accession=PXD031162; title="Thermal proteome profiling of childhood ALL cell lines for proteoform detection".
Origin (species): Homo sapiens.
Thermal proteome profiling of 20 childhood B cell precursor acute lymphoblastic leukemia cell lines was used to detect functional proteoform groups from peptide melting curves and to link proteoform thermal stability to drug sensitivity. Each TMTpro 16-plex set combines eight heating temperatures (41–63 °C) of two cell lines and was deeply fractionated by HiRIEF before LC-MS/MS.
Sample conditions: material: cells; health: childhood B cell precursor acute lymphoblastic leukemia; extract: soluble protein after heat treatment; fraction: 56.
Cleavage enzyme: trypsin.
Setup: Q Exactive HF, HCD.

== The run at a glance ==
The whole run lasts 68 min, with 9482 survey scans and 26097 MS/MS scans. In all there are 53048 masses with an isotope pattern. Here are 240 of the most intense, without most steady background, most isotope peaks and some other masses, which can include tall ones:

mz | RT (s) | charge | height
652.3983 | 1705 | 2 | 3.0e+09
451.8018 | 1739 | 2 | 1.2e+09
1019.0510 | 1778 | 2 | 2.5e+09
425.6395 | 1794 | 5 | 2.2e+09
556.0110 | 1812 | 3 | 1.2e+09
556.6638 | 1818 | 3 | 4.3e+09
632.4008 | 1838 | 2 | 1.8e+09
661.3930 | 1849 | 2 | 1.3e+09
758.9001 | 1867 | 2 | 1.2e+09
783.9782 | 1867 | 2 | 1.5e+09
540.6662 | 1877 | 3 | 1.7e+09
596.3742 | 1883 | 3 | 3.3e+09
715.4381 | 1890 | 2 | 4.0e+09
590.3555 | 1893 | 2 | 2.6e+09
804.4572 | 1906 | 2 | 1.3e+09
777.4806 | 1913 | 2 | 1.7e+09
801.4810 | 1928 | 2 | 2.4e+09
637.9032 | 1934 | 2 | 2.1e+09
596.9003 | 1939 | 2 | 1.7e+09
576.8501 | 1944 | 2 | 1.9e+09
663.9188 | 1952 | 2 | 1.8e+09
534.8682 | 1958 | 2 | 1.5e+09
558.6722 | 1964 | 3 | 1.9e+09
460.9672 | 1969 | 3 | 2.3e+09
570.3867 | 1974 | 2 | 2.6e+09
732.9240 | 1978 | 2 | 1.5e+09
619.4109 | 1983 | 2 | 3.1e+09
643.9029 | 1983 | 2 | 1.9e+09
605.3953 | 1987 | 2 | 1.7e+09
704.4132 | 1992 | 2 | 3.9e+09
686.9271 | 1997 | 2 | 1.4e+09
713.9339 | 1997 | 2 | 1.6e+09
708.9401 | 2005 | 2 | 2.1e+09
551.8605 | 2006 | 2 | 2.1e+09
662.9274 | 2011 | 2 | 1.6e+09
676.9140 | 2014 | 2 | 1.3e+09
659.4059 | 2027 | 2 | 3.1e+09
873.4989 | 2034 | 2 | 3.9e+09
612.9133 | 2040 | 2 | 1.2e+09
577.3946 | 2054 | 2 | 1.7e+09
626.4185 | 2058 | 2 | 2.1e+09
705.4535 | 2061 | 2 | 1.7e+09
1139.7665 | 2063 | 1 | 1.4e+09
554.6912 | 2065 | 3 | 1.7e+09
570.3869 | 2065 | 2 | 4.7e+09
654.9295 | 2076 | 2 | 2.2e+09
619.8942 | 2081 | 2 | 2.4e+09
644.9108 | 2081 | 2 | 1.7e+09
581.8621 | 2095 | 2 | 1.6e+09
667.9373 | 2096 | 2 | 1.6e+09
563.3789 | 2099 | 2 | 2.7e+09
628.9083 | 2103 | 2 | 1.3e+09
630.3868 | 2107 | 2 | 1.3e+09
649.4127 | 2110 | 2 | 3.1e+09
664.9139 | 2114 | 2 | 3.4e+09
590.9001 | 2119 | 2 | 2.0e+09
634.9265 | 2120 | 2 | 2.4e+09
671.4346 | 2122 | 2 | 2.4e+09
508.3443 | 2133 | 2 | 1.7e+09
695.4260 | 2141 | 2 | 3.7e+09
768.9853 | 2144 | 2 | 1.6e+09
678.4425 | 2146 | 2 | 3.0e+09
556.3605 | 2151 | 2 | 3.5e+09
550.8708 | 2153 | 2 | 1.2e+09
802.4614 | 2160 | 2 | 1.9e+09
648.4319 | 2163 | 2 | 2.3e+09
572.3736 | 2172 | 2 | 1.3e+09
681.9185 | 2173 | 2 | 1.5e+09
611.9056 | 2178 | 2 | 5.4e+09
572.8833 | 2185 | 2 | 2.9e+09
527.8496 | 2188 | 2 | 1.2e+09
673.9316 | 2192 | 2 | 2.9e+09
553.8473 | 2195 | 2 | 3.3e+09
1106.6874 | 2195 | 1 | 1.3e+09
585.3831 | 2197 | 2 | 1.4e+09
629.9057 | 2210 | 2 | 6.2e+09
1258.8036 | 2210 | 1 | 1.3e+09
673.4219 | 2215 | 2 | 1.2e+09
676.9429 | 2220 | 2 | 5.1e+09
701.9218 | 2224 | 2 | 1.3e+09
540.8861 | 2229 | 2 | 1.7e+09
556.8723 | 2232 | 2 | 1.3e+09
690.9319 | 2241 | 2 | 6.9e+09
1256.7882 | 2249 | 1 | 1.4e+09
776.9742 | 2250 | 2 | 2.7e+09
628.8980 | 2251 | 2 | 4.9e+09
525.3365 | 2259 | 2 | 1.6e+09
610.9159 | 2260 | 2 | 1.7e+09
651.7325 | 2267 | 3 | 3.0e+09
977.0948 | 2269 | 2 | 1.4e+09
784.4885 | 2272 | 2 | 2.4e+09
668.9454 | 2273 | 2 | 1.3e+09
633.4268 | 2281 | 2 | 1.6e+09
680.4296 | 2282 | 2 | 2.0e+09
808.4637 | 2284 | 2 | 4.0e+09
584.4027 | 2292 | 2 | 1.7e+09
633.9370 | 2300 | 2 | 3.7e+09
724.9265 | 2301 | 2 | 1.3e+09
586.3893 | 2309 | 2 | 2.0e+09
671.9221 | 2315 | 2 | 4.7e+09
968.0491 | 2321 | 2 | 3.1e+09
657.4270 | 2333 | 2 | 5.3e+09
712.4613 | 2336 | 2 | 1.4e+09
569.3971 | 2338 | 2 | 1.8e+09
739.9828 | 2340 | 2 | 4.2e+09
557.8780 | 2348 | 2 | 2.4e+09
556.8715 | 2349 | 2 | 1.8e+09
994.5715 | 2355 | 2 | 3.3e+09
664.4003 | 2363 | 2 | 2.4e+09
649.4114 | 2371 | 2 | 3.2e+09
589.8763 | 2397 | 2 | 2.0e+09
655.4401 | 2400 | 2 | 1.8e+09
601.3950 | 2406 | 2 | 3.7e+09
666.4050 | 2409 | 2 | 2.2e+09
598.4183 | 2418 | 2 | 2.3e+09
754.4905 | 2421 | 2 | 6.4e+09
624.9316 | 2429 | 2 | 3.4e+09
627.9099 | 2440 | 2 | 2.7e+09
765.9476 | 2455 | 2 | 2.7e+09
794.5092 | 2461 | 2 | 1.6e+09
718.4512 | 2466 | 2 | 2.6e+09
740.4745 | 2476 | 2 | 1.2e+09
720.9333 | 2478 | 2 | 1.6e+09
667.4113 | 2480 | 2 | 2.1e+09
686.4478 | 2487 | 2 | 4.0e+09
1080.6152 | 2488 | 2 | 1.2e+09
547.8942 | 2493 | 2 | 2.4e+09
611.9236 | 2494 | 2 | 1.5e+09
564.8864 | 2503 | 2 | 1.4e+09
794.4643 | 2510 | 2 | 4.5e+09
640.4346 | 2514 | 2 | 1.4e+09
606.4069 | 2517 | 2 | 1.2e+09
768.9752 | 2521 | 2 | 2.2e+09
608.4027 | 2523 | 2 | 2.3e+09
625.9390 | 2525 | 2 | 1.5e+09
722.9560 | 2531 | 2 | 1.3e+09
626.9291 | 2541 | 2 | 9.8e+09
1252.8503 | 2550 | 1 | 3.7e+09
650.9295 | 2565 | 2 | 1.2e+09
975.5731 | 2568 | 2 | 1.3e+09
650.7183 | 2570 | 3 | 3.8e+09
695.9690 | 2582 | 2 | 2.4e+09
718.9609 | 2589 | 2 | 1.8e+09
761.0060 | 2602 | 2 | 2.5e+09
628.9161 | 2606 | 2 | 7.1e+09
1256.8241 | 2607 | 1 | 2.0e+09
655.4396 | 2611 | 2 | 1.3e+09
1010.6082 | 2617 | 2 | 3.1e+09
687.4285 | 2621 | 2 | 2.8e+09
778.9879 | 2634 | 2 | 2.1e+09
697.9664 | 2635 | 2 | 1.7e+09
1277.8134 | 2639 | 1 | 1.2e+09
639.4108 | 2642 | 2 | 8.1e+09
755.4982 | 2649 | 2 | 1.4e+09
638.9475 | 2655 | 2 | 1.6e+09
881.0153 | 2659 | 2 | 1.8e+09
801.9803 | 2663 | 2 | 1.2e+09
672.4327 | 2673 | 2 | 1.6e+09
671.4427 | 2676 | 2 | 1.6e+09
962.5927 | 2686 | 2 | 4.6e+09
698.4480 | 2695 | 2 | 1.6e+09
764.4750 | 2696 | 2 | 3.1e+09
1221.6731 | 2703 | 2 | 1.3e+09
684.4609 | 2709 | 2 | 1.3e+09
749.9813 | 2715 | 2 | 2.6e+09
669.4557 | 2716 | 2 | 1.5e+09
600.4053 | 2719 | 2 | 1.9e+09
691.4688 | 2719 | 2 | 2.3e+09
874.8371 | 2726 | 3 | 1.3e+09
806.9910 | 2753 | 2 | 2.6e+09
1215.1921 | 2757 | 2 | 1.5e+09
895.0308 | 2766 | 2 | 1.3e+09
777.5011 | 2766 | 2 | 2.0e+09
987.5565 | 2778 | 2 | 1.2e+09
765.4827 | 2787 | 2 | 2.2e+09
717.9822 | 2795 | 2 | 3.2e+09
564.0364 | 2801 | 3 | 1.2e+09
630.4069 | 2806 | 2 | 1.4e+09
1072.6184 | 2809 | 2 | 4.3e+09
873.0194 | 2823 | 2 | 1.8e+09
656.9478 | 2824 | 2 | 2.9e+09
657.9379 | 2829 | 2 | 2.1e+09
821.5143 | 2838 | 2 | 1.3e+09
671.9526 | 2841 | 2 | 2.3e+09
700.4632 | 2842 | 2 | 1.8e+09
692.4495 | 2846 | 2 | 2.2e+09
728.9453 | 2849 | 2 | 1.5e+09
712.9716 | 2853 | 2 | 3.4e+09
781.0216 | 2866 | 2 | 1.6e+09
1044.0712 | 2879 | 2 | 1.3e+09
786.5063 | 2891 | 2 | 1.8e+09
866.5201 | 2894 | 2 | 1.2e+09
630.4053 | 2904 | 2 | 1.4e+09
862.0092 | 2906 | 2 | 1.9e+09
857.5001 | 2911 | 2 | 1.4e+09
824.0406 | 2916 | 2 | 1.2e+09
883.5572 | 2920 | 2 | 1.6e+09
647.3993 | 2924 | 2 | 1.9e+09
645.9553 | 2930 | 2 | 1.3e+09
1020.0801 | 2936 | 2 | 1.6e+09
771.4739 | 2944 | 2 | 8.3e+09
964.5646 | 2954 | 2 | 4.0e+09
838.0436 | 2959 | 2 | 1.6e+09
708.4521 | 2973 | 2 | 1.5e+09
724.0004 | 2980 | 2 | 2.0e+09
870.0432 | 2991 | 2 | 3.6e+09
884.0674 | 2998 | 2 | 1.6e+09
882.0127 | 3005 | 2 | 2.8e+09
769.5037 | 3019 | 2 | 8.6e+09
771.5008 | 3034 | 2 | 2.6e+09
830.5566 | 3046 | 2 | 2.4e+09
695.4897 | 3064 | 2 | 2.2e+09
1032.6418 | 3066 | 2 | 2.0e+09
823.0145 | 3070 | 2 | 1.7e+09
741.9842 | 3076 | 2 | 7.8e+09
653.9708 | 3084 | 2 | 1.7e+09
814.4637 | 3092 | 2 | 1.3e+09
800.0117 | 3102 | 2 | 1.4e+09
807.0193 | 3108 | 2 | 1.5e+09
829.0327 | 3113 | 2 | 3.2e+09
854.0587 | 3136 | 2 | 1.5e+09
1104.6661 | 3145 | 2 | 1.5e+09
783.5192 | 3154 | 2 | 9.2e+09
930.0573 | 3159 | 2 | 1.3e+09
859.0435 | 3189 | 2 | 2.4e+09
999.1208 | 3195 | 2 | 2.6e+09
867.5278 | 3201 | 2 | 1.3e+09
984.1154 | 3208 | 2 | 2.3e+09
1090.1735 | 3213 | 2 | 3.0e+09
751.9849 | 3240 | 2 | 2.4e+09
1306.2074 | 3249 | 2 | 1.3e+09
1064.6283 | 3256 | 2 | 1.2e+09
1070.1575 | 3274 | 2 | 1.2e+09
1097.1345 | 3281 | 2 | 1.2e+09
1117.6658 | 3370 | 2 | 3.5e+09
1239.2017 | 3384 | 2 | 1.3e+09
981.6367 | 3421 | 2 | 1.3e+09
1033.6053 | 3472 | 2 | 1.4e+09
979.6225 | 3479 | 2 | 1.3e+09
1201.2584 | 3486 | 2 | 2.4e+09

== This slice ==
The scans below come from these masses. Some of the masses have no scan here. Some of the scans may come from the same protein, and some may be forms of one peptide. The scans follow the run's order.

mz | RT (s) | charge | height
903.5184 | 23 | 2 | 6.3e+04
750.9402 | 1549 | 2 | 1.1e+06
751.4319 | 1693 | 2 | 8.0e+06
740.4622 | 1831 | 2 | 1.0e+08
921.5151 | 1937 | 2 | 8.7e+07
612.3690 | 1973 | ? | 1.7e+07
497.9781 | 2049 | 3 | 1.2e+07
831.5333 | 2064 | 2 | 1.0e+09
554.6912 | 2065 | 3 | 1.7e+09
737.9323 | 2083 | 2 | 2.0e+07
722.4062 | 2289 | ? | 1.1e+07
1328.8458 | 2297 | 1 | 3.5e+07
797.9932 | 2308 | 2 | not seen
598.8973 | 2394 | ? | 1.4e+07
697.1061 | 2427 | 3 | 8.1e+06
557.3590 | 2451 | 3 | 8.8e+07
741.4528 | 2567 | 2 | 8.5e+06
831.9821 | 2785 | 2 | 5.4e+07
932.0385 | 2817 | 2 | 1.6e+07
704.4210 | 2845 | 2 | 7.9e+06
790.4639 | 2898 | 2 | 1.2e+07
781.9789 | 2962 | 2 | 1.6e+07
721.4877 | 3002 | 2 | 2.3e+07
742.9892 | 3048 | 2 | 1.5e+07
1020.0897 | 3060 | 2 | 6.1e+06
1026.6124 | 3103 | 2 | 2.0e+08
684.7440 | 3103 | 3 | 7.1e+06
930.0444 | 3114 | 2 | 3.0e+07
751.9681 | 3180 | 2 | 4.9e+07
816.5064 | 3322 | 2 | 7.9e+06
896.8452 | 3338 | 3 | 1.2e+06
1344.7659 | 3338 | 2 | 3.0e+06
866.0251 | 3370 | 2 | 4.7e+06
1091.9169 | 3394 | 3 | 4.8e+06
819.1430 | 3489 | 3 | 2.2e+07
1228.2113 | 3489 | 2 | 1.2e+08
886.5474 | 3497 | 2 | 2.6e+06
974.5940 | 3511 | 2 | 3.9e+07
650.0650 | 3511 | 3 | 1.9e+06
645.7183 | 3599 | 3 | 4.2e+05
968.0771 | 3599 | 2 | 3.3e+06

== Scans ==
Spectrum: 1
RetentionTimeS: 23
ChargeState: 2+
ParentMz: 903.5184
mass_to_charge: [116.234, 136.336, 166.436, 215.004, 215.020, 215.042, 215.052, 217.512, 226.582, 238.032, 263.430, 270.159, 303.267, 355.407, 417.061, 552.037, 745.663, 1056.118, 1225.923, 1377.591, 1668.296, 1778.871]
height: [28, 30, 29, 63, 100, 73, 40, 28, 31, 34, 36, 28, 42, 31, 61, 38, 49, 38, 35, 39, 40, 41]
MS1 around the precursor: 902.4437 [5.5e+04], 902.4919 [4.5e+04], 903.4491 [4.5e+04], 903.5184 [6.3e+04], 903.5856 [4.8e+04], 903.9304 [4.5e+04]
Peptide: no peptide assigned

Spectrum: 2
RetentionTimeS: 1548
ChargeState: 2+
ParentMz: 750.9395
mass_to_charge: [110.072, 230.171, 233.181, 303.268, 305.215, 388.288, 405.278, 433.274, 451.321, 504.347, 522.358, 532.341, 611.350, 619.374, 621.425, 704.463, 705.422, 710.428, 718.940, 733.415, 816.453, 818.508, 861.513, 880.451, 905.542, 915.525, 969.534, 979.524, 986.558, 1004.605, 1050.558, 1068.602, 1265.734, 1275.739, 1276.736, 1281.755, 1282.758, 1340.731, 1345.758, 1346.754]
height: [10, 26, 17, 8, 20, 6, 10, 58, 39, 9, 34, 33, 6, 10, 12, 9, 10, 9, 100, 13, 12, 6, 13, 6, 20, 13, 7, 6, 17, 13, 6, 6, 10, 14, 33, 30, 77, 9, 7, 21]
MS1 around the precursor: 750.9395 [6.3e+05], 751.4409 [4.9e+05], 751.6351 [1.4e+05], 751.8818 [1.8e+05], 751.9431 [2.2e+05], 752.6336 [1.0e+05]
Peptide: (tmtpro)-QVSNM(ox)VAK(tmtpro) - confident, 99%
Explained peaks:
305.215,whole tag
405.278,a1
433.274,b1
451.321,y1
504.347,a2
522.358,y2
532.341,b2
619.374,b3
621.425,y3
704.463,y4-CH4SO
705.422,a4
718.940,precursor-CH4SO^2
733.415,b4
816.453,b5-CH4SO
818.508,y5-CH4SO
880.451,b5
905.542,y6-CH4SO
915.525,b6-CH4SO
969.534,y6
979.524,b6
986.558,b7-CH4SO
1004.605,y7-CH4SO
1050.558,b7
1068.602,y7

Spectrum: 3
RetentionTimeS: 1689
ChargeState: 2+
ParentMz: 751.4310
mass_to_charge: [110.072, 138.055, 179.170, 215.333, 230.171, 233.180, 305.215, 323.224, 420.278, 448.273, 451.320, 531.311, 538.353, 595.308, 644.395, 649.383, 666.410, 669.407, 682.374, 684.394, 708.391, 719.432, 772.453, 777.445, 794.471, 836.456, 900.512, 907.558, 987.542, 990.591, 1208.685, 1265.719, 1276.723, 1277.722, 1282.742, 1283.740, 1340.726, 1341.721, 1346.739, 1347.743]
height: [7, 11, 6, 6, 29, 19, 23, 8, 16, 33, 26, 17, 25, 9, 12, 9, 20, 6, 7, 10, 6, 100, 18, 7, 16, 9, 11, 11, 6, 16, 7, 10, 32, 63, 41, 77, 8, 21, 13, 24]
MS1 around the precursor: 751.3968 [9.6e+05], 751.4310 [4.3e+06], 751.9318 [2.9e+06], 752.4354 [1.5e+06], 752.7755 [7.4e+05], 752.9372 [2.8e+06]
Peptide: (tmtpro)-E(me)M(ox)LQQSK(tmtpro) - fairly confident, 90%
Explained peaks:
305.215,whole tag
420.278,a1
448.273,b1
451.320,y1
531.311,b2-CH4SO
538.353,y2
595.308,b2
644.395,b3-CH4SO
649.383,y3-NH3
666.410,y3
708.391,b3
719.432,precursor-CH4SO^2
772.453,b4-CH4SO
777.445,y4-NH3
794.471,y4
836.456,b4
900.512,b5-CH4SO
907.558,y5
987.542,b6-CH4SO
990.591,y6-CH4SO

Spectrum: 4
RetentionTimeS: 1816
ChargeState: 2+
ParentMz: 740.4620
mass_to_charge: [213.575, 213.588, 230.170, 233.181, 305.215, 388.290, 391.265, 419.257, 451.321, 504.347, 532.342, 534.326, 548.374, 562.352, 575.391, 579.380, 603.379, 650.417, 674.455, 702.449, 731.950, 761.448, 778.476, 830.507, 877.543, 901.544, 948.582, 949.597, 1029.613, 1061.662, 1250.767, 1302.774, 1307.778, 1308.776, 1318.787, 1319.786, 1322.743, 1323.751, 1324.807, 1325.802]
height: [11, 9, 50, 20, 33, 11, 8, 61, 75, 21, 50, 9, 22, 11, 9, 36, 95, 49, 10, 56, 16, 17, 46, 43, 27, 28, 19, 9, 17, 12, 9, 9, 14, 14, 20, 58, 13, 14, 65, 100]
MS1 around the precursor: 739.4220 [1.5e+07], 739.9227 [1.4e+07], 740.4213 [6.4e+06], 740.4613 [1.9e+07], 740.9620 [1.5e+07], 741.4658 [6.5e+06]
Peptide: (tmtpro)-NLAVQAQK(tmtpro) - confident, 99%
Explained peaks:
305.215,whole tag
391.265,a1
419.257,b1
451.321,y1
504.347,a2
532.342,b2
562.352,y2-NH3
579.380,y2
603.379,b3
650.417,y3
674.455,a4
702.449,b4
731.950,precursor-NH3^2
761.448,y4-NH3
778.476,y4
830.507,b5
877.543,y5
901.544,b6
948.582,y6
1061.662,y7

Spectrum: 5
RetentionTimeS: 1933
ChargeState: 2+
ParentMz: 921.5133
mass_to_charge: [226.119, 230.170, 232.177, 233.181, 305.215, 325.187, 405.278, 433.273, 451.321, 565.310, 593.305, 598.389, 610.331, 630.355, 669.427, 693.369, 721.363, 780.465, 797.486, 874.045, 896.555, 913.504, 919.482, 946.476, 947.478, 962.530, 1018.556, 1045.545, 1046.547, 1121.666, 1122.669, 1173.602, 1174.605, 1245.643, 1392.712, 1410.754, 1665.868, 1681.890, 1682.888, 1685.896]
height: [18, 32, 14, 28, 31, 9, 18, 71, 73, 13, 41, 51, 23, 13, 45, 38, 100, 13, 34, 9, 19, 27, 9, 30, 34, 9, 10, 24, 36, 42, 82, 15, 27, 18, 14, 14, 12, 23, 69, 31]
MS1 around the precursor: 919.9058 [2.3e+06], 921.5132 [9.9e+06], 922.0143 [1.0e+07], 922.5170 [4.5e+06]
Peptide: (tmtpro)-QC(cam)QPQVQAFK(tmtpro) - confident, 99%
Explained peaks:
226.119,internal QP
305.215,whole tag
325.187,internal PQV
405.278,a1
433.273,b1
451.321,y1
565.310,a2
593.305,b2
598.389,y2
669.427,y3
693.369,a3
721.363,b3
780.465,y4-NH3
797.486,y4
896.555,y5
946.476,b5
947.478,b5 isotope
1045.545,b6
1121.666,y7
1173.602,b7

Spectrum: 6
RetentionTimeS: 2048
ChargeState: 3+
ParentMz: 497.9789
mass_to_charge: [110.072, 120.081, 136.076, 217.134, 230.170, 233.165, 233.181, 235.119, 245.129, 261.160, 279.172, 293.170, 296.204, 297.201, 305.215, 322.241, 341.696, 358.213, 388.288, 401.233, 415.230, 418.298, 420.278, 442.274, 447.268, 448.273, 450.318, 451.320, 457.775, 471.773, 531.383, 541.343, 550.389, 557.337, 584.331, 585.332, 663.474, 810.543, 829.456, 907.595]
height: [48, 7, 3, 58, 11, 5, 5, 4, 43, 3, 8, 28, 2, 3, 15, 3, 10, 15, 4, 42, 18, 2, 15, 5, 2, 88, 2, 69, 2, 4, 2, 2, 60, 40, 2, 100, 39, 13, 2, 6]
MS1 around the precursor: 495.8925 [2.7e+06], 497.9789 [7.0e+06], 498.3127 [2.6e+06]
Peptide: (tmtpro)-E(me)HPFLVK(tmtpro) - fairly confident, 90%
Explained peaks:
110.072,imm(H)
120.081,imm(F)
217.134,internal PF-CO
233.165,internal FL-CO
235.119,internal HP
245.129,internal PF
261.160,internal FL
293.170,b2^2
305.215,whole tag
341.696,b3^2
358.213,internal PFL
415.230,b4^2
420.278,a1
448.273,b1
451.320,y1
471.773,b5^2
550.389,y2
557.337,a2
585.332,b2
663.474,y3
810.543,y4
829.456,b4
907.595,y5

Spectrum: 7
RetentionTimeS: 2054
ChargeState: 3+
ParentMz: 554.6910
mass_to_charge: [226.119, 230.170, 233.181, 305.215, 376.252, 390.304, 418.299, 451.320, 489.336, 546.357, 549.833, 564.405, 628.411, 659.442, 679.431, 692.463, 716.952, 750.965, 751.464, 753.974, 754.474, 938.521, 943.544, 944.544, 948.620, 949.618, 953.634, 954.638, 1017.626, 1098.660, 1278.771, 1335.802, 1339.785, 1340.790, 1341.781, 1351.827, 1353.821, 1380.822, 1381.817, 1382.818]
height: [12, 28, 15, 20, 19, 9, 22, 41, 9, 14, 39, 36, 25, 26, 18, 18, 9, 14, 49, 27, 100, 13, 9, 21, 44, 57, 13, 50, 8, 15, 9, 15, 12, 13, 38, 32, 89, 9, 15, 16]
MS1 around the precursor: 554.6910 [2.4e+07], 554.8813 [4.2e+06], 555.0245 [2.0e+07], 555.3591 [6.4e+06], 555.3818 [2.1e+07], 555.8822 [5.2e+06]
Peptide: (tmtpro)-AIRPQIDLK(tmtpro) - confident, 99%
Explained peaks:
305.215,whole tag
376.252,b1
451.320,y1
489.336,b2
549.833,b7^2
564.405,y2
628.411,b3-NH3
679.431,y3
1017.626,y6
1098.660,b7

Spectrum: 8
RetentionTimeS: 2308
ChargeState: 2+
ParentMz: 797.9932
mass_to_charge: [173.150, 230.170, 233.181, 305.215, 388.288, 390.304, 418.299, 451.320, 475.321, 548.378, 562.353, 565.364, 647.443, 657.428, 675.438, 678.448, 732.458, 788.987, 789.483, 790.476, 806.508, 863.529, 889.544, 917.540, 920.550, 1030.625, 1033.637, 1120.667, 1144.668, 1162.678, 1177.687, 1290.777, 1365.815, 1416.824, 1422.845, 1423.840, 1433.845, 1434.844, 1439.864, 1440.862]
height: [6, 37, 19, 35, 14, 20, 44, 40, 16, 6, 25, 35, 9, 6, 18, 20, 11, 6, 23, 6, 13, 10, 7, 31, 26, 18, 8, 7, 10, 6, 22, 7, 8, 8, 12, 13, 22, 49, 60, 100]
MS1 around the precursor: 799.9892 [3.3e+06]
Peptide: (tmtpro)-LGSLGGQINK(tmtpro) - confident, 99%
Explained peaks:
305.215,whole tag
390.304,a1
418.299,b1
451.320,y1
475.321,b2
562.353,b3
565.364,y2
647.443,a4
657.428,b4-H2O
675.438,b4
678.448,y3
732.458,b5
788.987,precursor-H2O^2
789.483,b6
806.508,y4
863.529,y5
889.544,a7
917.540,b7
920.550,y6
1030.625,b8
1033.637,y7
1120.667,y8
1144.668,b9
1177.687,y9

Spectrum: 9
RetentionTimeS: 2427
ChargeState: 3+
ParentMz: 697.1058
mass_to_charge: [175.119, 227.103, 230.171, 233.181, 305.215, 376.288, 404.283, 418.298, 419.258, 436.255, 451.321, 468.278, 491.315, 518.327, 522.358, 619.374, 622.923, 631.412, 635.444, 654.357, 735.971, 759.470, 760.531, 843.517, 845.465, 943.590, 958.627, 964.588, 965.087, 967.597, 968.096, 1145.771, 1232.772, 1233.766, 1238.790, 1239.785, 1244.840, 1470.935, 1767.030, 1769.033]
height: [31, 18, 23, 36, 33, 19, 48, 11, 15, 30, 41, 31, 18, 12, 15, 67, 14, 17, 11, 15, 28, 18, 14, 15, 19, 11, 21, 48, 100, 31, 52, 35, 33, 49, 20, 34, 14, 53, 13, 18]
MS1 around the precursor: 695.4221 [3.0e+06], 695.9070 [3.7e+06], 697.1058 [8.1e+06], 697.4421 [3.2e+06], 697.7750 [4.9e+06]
Peptide: (tmtpro)-VSQPEVGAAIK(tmtpro)IIR - fairly confident, 90%
Explained peaks:
175.119,y1
305.215,whole tag
376.288,a1
404.283,b1
491.315,b2
619.374,b3
622.923,y9^2
735.971,y11^2
843.517,y13^2
845.465,b5
1145.771,y8
1244.840,y9
1470.935,y11

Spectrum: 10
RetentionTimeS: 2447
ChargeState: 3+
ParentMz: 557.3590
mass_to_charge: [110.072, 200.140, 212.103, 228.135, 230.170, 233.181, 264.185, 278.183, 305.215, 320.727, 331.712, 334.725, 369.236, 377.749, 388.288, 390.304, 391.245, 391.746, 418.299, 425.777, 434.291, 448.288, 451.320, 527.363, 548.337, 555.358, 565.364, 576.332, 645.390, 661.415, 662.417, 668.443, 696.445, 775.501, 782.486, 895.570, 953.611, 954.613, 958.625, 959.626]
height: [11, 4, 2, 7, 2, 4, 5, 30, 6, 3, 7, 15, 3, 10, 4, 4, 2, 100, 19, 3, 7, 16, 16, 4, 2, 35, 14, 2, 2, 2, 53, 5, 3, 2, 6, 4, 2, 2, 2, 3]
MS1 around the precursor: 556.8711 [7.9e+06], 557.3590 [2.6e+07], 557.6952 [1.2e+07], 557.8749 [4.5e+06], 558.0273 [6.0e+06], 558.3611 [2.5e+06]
Peptide: (tmtpro)-LHINLIPNK(tmtpro) - confident, 99%
Explained peaks:
110.072,imm(H)
200.140,internal IN-CO
212.103,internal PN
228.135,internal IN
278.183,b2^2
305.215,whole tag
331.712,y3^2
334.725,b3^2
390.304,a1
391.746,b4^2
418.299,b1
434.291,y1-NH3
448.288,b5^2
451.320,y1
527.363,a2
548.337,y2-NH3
555.358,b2
565.364,y2
645.390,y3-NH3
662.417,y3
668.443,b3
775.501,y4
782.486,b4
895.570,b5

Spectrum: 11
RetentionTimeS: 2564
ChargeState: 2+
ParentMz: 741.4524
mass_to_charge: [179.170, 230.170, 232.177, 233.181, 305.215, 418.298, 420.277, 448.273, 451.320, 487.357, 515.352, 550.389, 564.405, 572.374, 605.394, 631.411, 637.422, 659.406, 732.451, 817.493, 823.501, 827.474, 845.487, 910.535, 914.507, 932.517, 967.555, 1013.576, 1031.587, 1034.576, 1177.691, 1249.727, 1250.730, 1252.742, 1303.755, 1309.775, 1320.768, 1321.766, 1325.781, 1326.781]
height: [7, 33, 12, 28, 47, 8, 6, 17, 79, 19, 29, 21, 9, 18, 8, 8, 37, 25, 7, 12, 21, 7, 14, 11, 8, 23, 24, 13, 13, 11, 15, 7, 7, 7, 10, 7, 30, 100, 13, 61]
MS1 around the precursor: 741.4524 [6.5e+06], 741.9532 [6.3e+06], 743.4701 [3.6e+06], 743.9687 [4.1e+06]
Peptide: (tmtpro)-PLGSWSVK(tmtpro) - confident, 99%
Explained peaks:
305.215,whole tag
451.320,y1
487.357,a2
515.352,b2
550.389,y2
572.374,b3
631.411,a4
637.422,y3
659.406,b4
732.451,precursor-H2O^2
817.493,a5
823.501,y4
827.474,b5-H2O
845.487,b5
910.535,y5
914.507,b6-H2O
932.517,b6
967.555,y6
1013.576,b7-H2O
1031.587,b7

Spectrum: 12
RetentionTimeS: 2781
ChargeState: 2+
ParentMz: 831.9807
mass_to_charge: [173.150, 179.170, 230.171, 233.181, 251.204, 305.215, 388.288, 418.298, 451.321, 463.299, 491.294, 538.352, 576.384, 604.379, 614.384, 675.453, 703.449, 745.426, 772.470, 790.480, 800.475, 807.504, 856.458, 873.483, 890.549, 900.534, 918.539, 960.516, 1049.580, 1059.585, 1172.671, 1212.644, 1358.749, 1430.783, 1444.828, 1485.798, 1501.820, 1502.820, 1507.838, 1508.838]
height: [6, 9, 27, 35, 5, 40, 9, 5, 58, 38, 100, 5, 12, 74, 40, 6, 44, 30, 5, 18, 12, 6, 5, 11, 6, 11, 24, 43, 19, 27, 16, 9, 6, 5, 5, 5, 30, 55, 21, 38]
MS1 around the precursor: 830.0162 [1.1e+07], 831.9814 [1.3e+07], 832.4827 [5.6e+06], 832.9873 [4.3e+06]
Peptide: (tmtpro)-WIVSQMYK(tmtpro) - confident, 99%
Explained peaks:
305.215,whole tag
451.321,y1
463.299,a1
491.294,b1
576.384,a2
604.379,b2
614.384,y2
675.453,a3
703.449,b3
745.426,y3
772.470,b4-H2O
790.480,b4
856.458,y4-NH3
873.483,y4
890.549,a5
900.534,b5-H2O
918.539,b5
960.516,y5
1049.580,b6
1059.585,y6
1172.671,y7
1212.644,b7

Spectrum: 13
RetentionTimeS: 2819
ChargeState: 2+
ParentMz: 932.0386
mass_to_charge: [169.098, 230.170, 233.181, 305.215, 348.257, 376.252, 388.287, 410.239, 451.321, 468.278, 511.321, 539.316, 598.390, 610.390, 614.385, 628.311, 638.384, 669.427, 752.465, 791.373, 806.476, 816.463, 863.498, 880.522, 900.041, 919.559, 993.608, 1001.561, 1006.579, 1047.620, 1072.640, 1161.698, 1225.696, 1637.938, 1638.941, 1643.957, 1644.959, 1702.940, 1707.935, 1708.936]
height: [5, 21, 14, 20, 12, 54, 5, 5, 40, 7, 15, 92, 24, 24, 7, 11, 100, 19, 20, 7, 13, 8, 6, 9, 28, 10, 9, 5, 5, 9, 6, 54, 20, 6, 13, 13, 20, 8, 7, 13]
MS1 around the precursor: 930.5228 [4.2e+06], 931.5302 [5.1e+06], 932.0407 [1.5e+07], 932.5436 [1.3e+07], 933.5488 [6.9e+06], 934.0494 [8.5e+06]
Peptide: (tmtpro)-AYVPALQM(ox)AFK(tmtpro) - confident, 99%
Explained peaks:
169.098,internal PA
305.215,whole tag
348.257,a1
376.252,b1
410.239,internal PALQ
451.321,y1
511.321,a2
539.316,b2
598.390,y2
610.390,a3
628.311,internal PALQM(ox)A
638.384,b3
669.427,y3
752.465,y4-CH4SO
806.476,b5
816.463,y4
880.522,y5-CH4SO
900.041,precursor-CH4SO^2
919.559,b6
993.608,y6-CH4SO
1047.620,b7
1161.698,y8-CH4SO
1225.696,y8

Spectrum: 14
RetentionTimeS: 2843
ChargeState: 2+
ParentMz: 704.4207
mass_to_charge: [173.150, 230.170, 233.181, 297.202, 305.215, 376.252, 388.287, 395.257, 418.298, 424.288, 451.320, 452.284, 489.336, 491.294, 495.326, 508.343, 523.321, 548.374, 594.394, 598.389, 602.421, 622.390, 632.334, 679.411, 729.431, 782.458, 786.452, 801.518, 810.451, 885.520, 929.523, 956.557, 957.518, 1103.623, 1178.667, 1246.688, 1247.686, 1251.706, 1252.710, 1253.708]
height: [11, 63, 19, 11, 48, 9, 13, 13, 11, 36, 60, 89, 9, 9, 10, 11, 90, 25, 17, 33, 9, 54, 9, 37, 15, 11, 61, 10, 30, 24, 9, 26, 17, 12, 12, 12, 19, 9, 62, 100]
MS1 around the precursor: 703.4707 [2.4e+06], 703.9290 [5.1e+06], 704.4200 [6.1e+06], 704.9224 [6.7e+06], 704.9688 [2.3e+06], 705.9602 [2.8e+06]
Peptide: (tmtpro)-FAVGMFK(tmtpro) - confident, 99%
Explained peaks:
305.215,whole tag
424.288,a1
451.320,y1
452.284,b1
495.326,a2
523.321,b2
594.394,a3
598.389,y2
622.390,b3
679.411,b4
729.431,y3
782.458,a5
786.452,y4
810.451,b5
885.520,y5
929.523,a6
956.557,y6
957.518,b6

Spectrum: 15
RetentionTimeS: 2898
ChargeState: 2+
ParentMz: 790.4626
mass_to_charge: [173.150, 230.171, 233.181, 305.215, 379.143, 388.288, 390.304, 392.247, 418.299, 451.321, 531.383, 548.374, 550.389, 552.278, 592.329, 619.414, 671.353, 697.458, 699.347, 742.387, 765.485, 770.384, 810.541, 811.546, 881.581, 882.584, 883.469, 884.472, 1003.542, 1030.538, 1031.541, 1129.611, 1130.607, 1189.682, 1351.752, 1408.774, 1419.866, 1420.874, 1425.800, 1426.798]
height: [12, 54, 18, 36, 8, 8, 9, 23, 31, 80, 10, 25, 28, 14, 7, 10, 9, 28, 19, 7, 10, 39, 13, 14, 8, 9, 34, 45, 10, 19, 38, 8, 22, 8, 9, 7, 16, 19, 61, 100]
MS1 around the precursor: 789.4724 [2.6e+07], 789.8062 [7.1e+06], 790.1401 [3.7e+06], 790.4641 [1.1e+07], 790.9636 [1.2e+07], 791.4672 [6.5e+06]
Peptide: (tmtpro)-SC(cam)FALFVK(tmtpro) - confident, 99%
Explained peaks:
305.215,whole tag
379.143,internal C(cam)FA
392.247,b1
451.321,y1
550.389,y2
552.278,b2
671.353,a3
697.458,y3
699.347,b3
742.387,a4
770.384,b4
810.541,y4
881.581,y5
882.584,y5 isotope
883.469,b5
1030.538,b6
1129.611,b7

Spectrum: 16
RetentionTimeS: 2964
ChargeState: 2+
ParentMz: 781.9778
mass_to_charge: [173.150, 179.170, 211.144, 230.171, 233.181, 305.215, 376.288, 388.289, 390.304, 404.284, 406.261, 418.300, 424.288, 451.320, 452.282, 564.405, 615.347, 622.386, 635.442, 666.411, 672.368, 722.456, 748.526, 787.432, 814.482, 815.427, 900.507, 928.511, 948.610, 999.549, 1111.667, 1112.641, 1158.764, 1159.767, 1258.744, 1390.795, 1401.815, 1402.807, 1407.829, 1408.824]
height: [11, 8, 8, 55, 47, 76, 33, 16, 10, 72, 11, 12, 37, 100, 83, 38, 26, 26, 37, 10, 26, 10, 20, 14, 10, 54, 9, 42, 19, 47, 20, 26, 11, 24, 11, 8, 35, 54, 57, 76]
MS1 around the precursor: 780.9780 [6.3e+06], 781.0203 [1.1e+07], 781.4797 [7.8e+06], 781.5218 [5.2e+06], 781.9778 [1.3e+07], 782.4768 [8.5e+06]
Peptide: (tmtpro)-FYGE(me)LALK(tmtpro) - fairly confident, 90%
Explained peaks:
305.215,whole tag
424.288,a1
451.320,y1
452.282,b1
564.405,y2
615.347,b2
635.442,y3
672.368,b3
748.526,y4
787.432,a4
815.427,b4
928.511,b5
948.610,y6
999.549,b6
1111.667,y7
1112.641,b7

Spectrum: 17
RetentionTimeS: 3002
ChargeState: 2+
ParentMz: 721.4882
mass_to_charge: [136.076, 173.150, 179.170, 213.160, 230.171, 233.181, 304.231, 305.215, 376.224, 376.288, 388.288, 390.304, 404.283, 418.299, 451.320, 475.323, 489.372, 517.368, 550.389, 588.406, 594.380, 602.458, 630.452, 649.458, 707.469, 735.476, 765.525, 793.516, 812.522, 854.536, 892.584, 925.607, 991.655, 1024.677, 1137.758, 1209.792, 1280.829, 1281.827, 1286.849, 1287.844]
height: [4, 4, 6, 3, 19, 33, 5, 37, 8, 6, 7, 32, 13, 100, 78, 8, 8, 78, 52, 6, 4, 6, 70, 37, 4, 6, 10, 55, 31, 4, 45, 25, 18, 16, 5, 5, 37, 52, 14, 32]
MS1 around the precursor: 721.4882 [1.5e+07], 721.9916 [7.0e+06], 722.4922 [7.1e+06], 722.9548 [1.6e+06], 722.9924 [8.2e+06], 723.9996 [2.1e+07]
Peptide: (tmtpro)-LVLYVVK(tmtpro) - confident, 99%
Explained peaks:
136.076,imm(Y)
213.160,internal VL
305.215,whole tag
376.224,internal VLY
390.304,a1
418.299,b1
451.320,y1
489.372,a2
517.368,b2
550.389,y2
602.458,a3
630.452,b3
649.458,y3
765.525,a4
793.516,b4
812.522,y4
892.584,b5
925.607,y5
991.655,b6
1024.677,y6

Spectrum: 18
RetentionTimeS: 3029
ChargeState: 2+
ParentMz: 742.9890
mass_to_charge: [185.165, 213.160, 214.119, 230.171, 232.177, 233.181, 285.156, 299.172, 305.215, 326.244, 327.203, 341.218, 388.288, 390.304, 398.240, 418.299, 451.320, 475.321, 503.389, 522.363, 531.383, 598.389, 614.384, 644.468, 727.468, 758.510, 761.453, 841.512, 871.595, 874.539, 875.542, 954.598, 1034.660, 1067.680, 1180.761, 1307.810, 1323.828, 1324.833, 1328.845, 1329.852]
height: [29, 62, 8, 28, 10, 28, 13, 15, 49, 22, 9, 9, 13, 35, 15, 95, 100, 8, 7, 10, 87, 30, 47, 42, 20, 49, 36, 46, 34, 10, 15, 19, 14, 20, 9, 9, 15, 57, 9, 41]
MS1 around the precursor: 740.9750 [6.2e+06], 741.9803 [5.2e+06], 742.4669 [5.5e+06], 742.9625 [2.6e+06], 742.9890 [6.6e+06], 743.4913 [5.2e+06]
Peptide: (tmtpro)-LLINLYK(tmtpro) - confident, 99%
Explained peaks:
305.215,whole tag
341.218,internal LIN
390.304,a1
418.299,b1
451.320,y1
503.389,a2
531.383,b2
614.384,y2
644.468,b3
727.468,y3
758.510,b4
841.512,y4
871.595,b5
954.598,y5
1034.660,b6
1067.680,y6

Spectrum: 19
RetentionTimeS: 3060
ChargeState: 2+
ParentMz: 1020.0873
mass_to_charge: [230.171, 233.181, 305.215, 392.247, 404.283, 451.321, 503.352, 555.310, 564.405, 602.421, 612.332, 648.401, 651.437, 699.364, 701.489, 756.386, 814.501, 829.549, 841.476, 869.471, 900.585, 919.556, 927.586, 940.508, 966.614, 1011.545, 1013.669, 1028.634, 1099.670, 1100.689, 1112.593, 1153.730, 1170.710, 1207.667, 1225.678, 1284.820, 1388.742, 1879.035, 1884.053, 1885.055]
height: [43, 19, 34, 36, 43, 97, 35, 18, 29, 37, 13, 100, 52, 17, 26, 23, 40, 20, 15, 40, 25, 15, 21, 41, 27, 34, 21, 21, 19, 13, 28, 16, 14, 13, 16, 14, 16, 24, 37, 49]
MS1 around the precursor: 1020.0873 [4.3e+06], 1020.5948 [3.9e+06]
Peptide: (tmtpro)-SYGSGLAATLYSLK(tmtpro) - confident, 99%
Explained peaks:
305.215,whole tag
392.247,b1
451.321,y1
555.310,b2
564.405,y2
612.332,b3
651.437,y3
699.364,b4
756.386,b5
814.501,y4
841.476,a6
869.471,b6
927.586,y5
940.508,b7
1011.545,b8
1028.634,y6
1099.670,y7
1112.593,b9
1170.710,y8
1207.667,b10-H2O
1225.678,b10
1388.742,b11

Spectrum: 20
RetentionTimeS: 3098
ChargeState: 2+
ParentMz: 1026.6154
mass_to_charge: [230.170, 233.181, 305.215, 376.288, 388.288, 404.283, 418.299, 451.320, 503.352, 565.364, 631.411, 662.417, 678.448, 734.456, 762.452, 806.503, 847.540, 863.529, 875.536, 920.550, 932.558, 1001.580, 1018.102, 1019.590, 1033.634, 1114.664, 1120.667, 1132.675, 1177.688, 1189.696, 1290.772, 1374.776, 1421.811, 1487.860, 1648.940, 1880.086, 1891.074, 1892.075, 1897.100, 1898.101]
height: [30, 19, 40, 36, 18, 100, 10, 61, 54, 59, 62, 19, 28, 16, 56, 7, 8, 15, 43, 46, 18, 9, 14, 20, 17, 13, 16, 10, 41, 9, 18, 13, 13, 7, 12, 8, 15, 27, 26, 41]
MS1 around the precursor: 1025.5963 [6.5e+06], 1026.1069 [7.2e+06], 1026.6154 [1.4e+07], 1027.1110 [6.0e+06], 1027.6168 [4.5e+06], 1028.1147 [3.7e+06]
Compared with scan 8, the neutral mass is about 457.24 Da heavier. The peaks in common include that scan's y2, y3, y4, y5, y6, y7, y8 and y9. Shifted by that mass: that scan's b1 to 875.536 (b5 here), b2 to 932.558 (b6 here), b3 to 1019.590 (b7 here), b4 to 1132.675 (b8 here), b5 to 1189.696 (b9 here).
Peptide: (tmtpro)-VVQMLGSLGGQINK(tmtpro) - confident, 99%
Explained peaks:
305.215,whole tag
376.288,a1
404.283,b1
451.320,y1
503.352,b2
565.364,y2
631.411,b3
678.448,y3
734.456,a4
762.452,b4
806.503,y4
847.540,a5
863.529,y5
875.536,b5
920.550,y6
932.558,b6
1001.580,b7-H2O
1018.102,precursor-NH3^2
1019.590,b7
1033.634,y7
1114.664,b8-H2O
1120.667,y8
1132.675,b8
1177.688,y9
1189.696,b9
1290.772,y10
1374.776,b11
1421.811,y11
1487.860,b12
1648.940,y13

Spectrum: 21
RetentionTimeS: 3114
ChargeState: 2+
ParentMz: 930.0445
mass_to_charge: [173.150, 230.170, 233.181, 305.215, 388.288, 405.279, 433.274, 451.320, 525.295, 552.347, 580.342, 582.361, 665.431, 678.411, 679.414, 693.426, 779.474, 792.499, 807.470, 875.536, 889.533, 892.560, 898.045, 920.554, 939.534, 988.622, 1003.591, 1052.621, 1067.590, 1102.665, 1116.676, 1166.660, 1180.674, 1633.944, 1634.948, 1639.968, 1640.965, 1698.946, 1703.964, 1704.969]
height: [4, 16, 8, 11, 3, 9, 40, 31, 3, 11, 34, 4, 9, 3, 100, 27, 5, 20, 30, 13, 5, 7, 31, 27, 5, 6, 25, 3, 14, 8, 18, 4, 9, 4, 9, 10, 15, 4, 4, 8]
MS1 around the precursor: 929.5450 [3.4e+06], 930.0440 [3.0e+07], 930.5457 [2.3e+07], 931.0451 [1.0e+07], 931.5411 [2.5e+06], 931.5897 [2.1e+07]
Peptide: (tmtpro)-QFINLM(ox)LPMK(tmtpro) - confident, 99%
Explained peaks:
305.215,whole tag
405.279,a1
433.274,b1
451.320,y1
552.347,a2
580.342,b2
582.361,y2
665.431,a3
679.414,y3
693.426,b3
779.474,a4
792.499,y4
807.470,b4
875.536,y5-CH4SO
892.560,a5
898.045,precursor-CH4SO^2
920.554,b5
939.534,y5
988.622,y6-CH4SO
1003.591,b6-CH4SO
1052.621,y6
1067.590,b6
1102.665,y7-CH4SO
1116.676,b7-CH4SO
1166.660,y7
1180.674,b7

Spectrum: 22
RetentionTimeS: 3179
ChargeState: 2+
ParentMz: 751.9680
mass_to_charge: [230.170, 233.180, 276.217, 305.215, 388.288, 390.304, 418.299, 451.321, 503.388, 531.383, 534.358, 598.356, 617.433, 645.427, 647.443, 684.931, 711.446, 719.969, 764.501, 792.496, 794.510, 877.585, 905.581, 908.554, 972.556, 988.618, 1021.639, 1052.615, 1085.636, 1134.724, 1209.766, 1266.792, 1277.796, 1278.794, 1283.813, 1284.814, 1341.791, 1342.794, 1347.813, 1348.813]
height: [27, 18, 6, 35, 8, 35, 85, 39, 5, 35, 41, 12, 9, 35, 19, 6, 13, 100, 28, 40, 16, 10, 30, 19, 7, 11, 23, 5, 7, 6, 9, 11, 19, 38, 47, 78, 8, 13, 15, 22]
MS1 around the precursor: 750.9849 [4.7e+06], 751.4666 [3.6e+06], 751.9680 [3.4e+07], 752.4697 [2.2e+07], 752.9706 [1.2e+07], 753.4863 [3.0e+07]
Peptide: (tmtpro)-LLNFLM(ox)K(tmtpro) - confident, 99%
Explained peaks:
305.215,whole tag
390.304,a1
418.299,b1
451.321,y1
503.388,a2
531.383,b2
534.358,y2-CH4SO
598.356,y2
617.433,a3
645.427,b3
647.443,y3-CH4SO
711.446,y3
719.969,precursor-CH4SO^2
764.501,a4
792.496,b4
794.510,y4-CH4SO
877.585,a5
905.581,b5
908.554,y5-CH4SO
972.556,y5
988.618,b6-CH4SO
1021.639,y6-CH4SO
1052.615,b6
1085.636,y6

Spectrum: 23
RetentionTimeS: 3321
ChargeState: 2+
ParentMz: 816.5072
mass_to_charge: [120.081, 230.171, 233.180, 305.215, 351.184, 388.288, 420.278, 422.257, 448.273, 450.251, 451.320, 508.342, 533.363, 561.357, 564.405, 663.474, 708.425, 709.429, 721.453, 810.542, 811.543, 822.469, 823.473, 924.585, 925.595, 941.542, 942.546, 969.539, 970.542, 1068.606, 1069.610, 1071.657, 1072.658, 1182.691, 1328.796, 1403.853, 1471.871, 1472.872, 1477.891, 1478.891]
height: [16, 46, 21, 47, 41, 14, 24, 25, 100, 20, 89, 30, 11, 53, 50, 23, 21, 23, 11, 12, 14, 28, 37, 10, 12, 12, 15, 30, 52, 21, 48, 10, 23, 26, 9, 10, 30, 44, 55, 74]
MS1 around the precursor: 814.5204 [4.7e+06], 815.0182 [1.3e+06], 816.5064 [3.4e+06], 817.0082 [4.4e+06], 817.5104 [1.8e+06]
Peptide: (tmtpro)-E(me)IFNFVLK(tmtpro) - fairly confident, 90%
Explained peaks:
120.081,imm(F)
305.215,whole tag
420.278,a1
448.273,b1
451.320,y1
533.363,a2
561.357,b2
564.405,y2
663.474,y3
708.425,b3
810.542,y4
822.469,b4
924.585,y5
925.595,y5 isotope
941.542,a5
969.539,b5
1068.606,b6
1071.657,y6

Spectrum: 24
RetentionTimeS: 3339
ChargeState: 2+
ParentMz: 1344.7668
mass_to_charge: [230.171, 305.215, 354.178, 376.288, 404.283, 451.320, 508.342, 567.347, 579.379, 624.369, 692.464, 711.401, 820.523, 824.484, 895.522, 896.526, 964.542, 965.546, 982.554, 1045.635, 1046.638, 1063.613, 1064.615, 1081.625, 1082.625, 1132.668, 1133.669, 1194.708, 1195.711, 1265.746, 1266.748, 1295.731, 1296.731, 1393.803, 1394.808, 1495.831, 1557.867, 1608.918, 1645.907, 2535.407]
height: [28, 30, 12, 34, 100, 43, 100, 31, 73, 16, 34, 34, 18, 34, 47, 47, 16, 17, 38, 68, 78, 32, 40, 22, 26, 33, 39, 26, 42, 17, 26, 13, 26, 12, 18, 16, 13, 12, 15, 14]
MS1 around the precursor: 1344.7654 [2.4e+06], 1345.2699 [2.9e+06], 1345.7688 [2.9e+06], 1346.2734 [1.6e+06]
Peptide: (tmtpro)-VYGSLASVLAQYSPQQLAGK(tmtpro) - confident, 99%
Explained peaks:
305.215,whole tag
354.178,internal PQQ
376.288,a1
404.283,b1
451.320,y1
508.342,y2
567.347,b2
579.379,y3
624.369,b3
692.464,y4
711.401,b4
820.523,y5
824.484,b5
895.522,b6
896.526,b6 isotope
964.542,b7-H2O
965.546,b7-H2O isotope
982.554,b7
1045.635,y7
1046.638,y7 isotope
1063.613,b8-H2O
1064.615,b8-H2O isotope
1081.625,b8
1082.625,b8 isotope
1132.668,y8
1133.669,y8 isotope
1194.708,b9
1265.746,b10
1266.748,b10 isotope
1295.731,y9
1393.803,b11
1394.808,b11 isotope

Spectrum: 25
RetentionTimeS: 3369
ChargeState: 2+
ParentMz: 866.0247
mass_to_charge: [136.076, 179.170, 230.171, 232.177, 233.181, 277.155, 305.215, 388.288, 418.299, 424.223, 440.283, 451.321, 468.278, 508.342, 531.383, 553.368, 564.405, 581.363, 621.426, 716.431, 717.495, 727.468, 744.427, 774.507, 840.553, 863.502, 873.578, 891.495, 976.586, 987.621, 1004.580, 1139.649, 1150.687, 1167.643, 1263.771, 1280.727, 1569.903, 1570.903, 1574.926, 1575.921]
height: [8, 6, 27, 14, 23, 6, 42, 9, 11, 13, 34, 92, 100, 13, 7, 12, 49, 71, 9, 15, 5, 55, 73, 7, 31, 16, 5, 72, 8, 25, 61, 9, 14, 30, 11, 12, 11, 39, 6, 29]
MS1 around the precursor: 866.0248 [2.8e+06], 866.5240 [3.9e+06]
Peptide: (tmtpro)-YLYFLYLK(tmtpro) - confident, 99%
Explained peaks:
136.076,imm(Y)
277.155,internal LY
305.215,whole tag
424.223,internal LYF
440.283,a1
451.321,y1
468.278,b1
553.368,a2
564.405,y2
581.363,b2
716.431,a3
727.468,y3
744.427,b3
840.553,y4
863.502,a4
891.495,b4
976.586,a5
987.621,y5
1004.580,b5
1139.649,a6
1150.687,y6
1167.643,b6
1263.771,y7
1280.727,b7

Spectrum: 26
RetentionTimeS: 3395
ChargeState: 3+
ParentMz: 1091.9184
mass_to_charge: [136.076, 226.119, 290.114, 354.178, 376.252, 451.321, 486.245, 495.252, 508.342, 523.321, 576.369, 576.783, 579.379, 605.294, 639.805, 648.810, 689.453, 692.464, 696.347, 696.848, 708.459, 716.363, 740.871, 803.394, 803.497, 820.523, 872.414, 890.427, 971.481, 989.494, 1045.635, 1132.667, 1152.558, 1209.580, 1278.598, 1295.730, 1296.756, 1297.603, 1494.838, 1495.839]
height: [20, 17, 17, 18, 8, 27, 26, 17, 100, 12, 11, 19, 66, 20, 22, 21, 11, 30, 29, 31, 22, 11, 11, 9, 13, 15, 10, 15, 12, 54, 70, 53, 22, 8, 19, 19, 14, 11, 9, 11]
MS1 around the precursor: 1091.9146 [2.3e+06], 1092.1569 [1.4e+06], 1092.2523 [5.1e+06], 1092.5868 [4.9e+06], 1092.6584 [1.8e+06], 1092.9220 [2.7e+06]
Compared with scan 24, this peptide measures about 585.21 Da heavier. Shared peaks include that scan's y1, y2, y3, y4, y5, y7, y8 and y9. Moved by the same mass: scan 24's b1 to 989.494 (b6 here), b2 to 1152.558 (b7 here), b3 to 1209.580 (b8 here).
Peptide: (tmtpro)-M(ox)YTSSVYGSLASVLAQYSPQQLAGK(tmtpro) - confident, 99%
Explained peaks:
136.076,imm(Y)
226.119,internal PQ
354.178,internal PQQ
451.321,y1
508.342,y2
523.321,y7^2
579.379,y3
692.464,y4
716.363,b3
803.394,b4
803.497,y5-NH3
820.523,y5
872.414,b5-H2O
890.427,b5
971.481,b6-H2O
989.494,b6
1045.635,y7
1132.667,y8
1152.558,b7
1209.580,b8
1278.598,b9-H2O
1295.730,y9
1494.838,y11
1495.839,y11 isotope

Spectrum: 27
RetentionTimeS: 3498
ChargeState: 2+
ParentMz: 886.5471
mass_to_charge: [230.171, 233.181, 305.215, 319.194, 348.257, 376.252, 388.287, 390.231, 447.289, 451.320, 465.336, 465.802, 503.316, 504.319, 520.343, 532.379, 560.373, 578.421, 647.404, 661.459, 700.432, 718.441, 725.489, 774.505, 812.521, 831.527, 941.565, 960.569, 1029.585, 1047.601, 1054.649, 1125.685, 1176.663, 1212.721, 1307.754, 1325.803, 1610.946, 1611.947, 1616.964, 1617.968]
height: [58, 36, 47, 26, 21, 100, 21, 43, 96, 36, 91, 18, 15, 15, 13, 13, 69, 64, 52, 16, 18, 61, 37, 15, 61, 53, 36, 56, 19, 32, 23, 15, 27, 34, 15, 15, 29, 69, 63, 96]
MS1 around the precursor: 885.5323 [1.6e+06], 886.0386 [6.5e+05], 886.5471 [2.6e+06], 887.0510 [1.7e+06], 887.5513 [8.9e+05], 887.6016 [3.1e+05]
Peptide: not identified

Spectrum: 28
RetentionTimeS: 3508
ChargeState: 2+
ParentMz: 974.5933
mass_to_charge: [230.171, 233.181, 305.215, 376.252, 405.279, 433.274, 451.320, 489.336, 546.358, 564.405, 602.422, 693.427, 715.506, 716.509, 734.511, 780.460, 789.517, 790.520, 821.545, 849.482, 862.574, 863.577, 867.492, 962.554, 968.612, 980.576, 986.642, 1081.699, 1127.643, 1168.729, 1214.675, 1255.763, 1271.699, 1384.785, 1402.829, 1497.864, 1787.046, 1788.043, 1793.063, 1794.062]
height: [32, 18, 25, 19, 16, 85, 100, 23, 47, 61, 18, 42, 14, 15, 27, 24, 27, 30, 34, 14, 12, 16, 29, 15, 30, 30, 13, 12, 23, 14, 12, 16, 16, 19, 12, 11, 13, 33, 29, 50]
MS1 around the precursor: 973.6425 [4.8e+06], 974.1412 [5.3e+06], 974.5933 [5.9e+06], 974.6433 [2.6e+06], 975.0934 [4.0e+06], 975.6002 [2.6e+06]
Peptide: (tmtpro)-QLFSSLFSGILK(tmtpro) - confident, 99%
Explained peaks:
305.215,whole tag
405.279,a1
433.274,b1
451.320,y1
546.358,b2
564.405,y2
693.427,b3
734.511,y4
780.460,b4
821.545,y5
849.482,b5-H2O
867.492,b5
968.612,y6
980.576,b6
1081.699,y7
1127.643,b7
1168.729,y8
1214.675,b8
1255.763,y9
1271.699,b9
1384.785,b10
1402.829,y10
1497.864,b11

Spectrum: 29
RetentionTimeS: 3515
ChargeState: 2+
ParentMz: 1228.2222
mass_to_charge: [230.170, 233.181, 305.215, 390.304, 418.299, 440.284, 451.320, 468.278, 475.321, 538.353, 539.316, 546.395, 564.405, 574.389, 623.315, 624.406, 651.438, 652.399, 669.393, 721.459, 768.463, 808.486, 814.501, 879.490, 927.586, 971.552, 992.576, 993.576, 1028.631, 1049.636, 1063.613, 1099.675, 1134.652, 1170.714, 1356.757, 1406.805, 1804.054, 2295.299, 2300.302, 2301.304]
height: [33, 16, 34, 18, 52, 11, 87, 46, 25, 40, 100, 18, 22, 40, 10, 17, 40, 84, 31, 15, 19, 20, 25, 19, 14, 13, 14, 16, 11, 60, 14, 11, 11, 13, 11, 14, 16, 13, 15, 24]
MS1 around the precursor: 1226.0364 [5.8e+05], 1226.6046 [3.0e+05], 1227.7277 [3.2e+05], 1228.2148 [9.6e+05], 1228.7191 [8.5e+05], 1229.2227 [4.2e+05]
Relative to scan 19, this peptide measures about 416.27 Da heavier. The peaks in common include scan 19's y1, y2, y3, y4, y5, y6, y7 and y8. Moved by the same mass: that scan's b7 to 1356.757 (b11 here).
Peptide: (tmtpro)-IGVFSYGSGLAATLYSLK(tmtpro) - fairly confident, 90%
Explained peaks:
305.215,whole tag
390.304,a1
418.299,b1
451.320,y1
475.321,b2
546.395,a3
564.405,y2
574.389,b3
651.438,y3
721.459,b4
808.486,b5
814.501,y4
927.586,y5
971.552,b6
1028.631,y6
1099.675,y7
1170.714,y8
1356.757,b11

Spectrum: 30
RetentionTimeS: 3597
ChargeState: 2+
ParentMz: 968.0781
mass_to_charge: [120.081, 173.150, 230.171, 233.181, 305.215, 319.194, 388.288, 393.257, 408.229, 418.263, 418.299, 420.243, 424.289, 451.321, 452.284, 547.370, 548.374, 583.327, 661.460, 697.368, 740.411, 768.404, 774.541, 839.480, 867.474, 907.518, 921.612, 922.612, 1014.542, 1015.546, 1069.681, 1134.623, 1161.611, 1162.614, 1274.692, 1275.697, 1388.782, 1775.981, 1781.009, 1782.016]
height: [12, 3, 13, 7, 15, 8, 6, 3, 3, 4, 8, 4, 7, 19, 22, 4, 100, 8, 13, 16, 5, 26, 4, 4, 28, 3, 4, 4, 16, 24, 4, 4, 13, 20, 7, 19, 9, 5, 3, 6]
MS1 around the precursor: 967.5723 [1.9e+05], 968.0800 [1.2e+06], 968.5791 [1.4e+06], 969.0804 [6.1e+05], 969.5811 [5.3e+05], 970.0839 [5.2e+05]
Peptide: (tmtpro)-FMNAVFFLLPK(tmtpro) - confident, 99%
Explained peaks:
120.081,imm(F)
305.215,whole tag
408.229,internal FFL
424.289,a1
451.321,y1
452.284,b1
548.374,y2
583.327,b2
661.460,y3
697.368,b3
740.411,a4
768.404,b4
774.541,y4
839.480,a5
867.474,b5
921.612,y5
922.612,y5 isotope
1014.542,b6
1161.611,b7
1274.692,b8

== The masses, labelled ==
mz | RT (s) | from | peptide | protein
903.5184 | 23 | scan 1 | unassigned | -
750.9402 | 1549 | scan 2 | (tmtpro)-QVSNM(ox)VAK(tmtpro) | PRKDC
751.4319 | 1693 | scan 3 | (tmtpro)-E(me)M(ox)LQQSK(tmtpro) | HSP90AA1 (or a close relative)
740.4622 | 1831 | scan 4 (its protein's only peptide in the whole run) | (tmtpro)-NLAVQAQK(tmtpro) | TNFAIP8 (rests on one peptide)
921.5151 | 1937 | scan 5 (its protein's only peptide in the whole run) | (tmtpro)-QC(cam)QPQVQAFK(tmtpro) | COA4 (rests on one peptide)
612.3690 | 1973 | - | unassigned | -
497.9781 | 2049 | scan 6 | (tmtpro)-E(me)HPFLVK(tmtpro) | PRKDC
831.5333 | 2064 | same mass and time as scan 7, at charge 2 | (tmtpro)-AIRPQIDLK(tmtpro) | PRKDC
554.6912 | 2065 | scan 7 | (tmtpro)-AIRPQIDLK(tmtpro) | PRKDC
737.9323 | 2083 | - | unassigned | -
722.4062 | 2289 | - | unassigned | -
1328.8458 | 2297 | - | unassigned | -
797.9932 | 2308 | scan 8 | (tmtpro)-LGSLGGQINK(tmtpro) | PRKDC
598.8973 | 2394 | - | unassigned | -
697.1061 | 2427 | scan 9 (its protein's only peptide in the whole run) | (tmtpro)-VSQPEVGAAIK(tmtpro)IIR | TERF2IP (rests on one peptide)
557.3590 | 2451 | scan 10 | (tmtpro)-LHINLIPNK(tmtpro) | HSP90AA1 (or a close relative)
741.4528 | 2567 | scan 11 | (tmtpro)-PLGSWSVK(tmtpro) | NOL11
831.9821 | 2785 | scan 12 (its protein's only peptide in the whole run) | (tmtpro)-WIVSQMYK(tmtpro) | GAPVD1 (rests on one peptide)
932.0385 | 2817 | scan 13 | (tmtpro)-AYVPALQM(ox)AFK(tmtpro) | PRKDC
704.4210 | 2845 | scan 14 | (tmtpro)-FAVGMFK(tmtpro) | ACADVL
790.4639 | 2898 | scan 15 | (tmtpro)-SC(cam)FALFVK(tmtpro) | PRKDC
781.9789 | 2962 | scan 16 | (tmtpro)-FYGE(me)LALK(tmtpro) | PRKDC
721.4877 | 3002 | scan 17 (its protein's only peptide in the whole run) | (tmtpro)-LVLYVVK(tmtpro) | RNASEL (rests on one peptide)
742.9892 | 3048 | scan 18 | (tmtpro)-LLINLYK(tmtpro) | NOL11
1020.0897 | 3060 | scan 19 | (tmtpro)-SYGSGLAATLYSLK(tmtpro) | HMGCS1
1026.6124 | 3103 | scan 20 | (tmtpro)-VVQMLGSLGGQINK(tmtpro) | PRKDC
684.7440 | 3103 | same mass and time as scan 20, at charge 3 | (tmtpro)-VVQMLGSLGGQINK(tmtpro) | PRKDC
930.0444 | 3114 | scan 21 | (tmtpro)-QFINLM(ox)LPMK(tmtpro) | PRKDC
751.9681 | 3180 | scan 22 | (tmtpro)-LLNFLM(ox)K(tmtpro) | PRKDC
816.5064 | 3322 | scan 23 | (tmtpro)-E(me)IFNFVLK(tmtpro) | PRKDC
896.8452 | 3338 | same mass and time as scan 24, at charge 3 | (tmtpro)-VYGSLASVLAQYSPQQLAGK(tmtpro) | HMGCS1
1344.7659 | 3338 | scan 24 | (tmtpro)-VYGSLASVLAQYSPQQLAGK(tmtpro) | HMGCS1
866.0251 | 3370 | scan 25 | (tmtpro)-YLYFLYLK(tmtpro) | NOL11
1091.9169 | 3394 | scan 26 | (tmtpro)-M(ox)YTSSVYGSLASVLAQYSPQQLAGK(tmtpro) | HMGCS1
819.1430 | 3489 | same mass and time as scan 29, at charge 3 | (tmtpro)-IGVFSYGSGLAATLYSLK(tmtpro) | HMGCS1
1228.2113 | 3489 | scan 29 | (tmtpro)-IGVFSYGSGLAATLYSLK(tmtpro) | HMGCS1
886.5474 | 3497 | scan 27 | unassigned | -
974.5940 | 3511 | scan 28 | (tmtpro)-QLFSSLFSGILK(tmtpro) | PRKDC
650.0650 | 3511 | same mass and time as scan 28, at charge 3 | (tmtpro)-QLFSSLFSGILK(tmtpro) | PRKDC
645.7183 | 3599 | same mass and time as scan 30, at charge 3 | (tmtpro)-FMNAVFFLLPK(tmtpro) | PRKDC
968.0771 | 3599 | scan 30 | (tmtpro)-FMNAVFFLLPK(tmtpro) | PRKDC

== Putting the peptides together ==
- Scans 2, 6, 7, 8, 13, 15, 16, 20, 21, 22, 23, 28 and 30: 13 peptides of DNA-dependent protein kinase catalytic subunit (PRKDC, P78527). These scans cover residues 156-163, 247-263, 322-329, 702-709, 747-757, 855-868, 2215-2221, 2378-2388, 2807-2818, 3747-3753 and 3966-3975 of its 4128 residues.
- Scans 3 and 10: 2 peptides of Heat shock protein HSP 90-alpha (HSP90AA1, P07900). These scans cover residues 76-84 and 401-407 of its 732 residues. Each could also come from a close relative.
- Scans 11, 18 and 25: 3 peptides of Nucleolar protein 11 (NOL11, Q9H8H0). These scans cover residues 53-60, 619-626 and 670-676 of its 719 residues.
- Scans 19, 24, 26 and 29: 4 peptides of Hydroxymethylglutaryl-CoA synthase, cytoplasmic (HMGCS1, Q01581). These scans cover residues 344-368 and 370-387 of its 520 residues.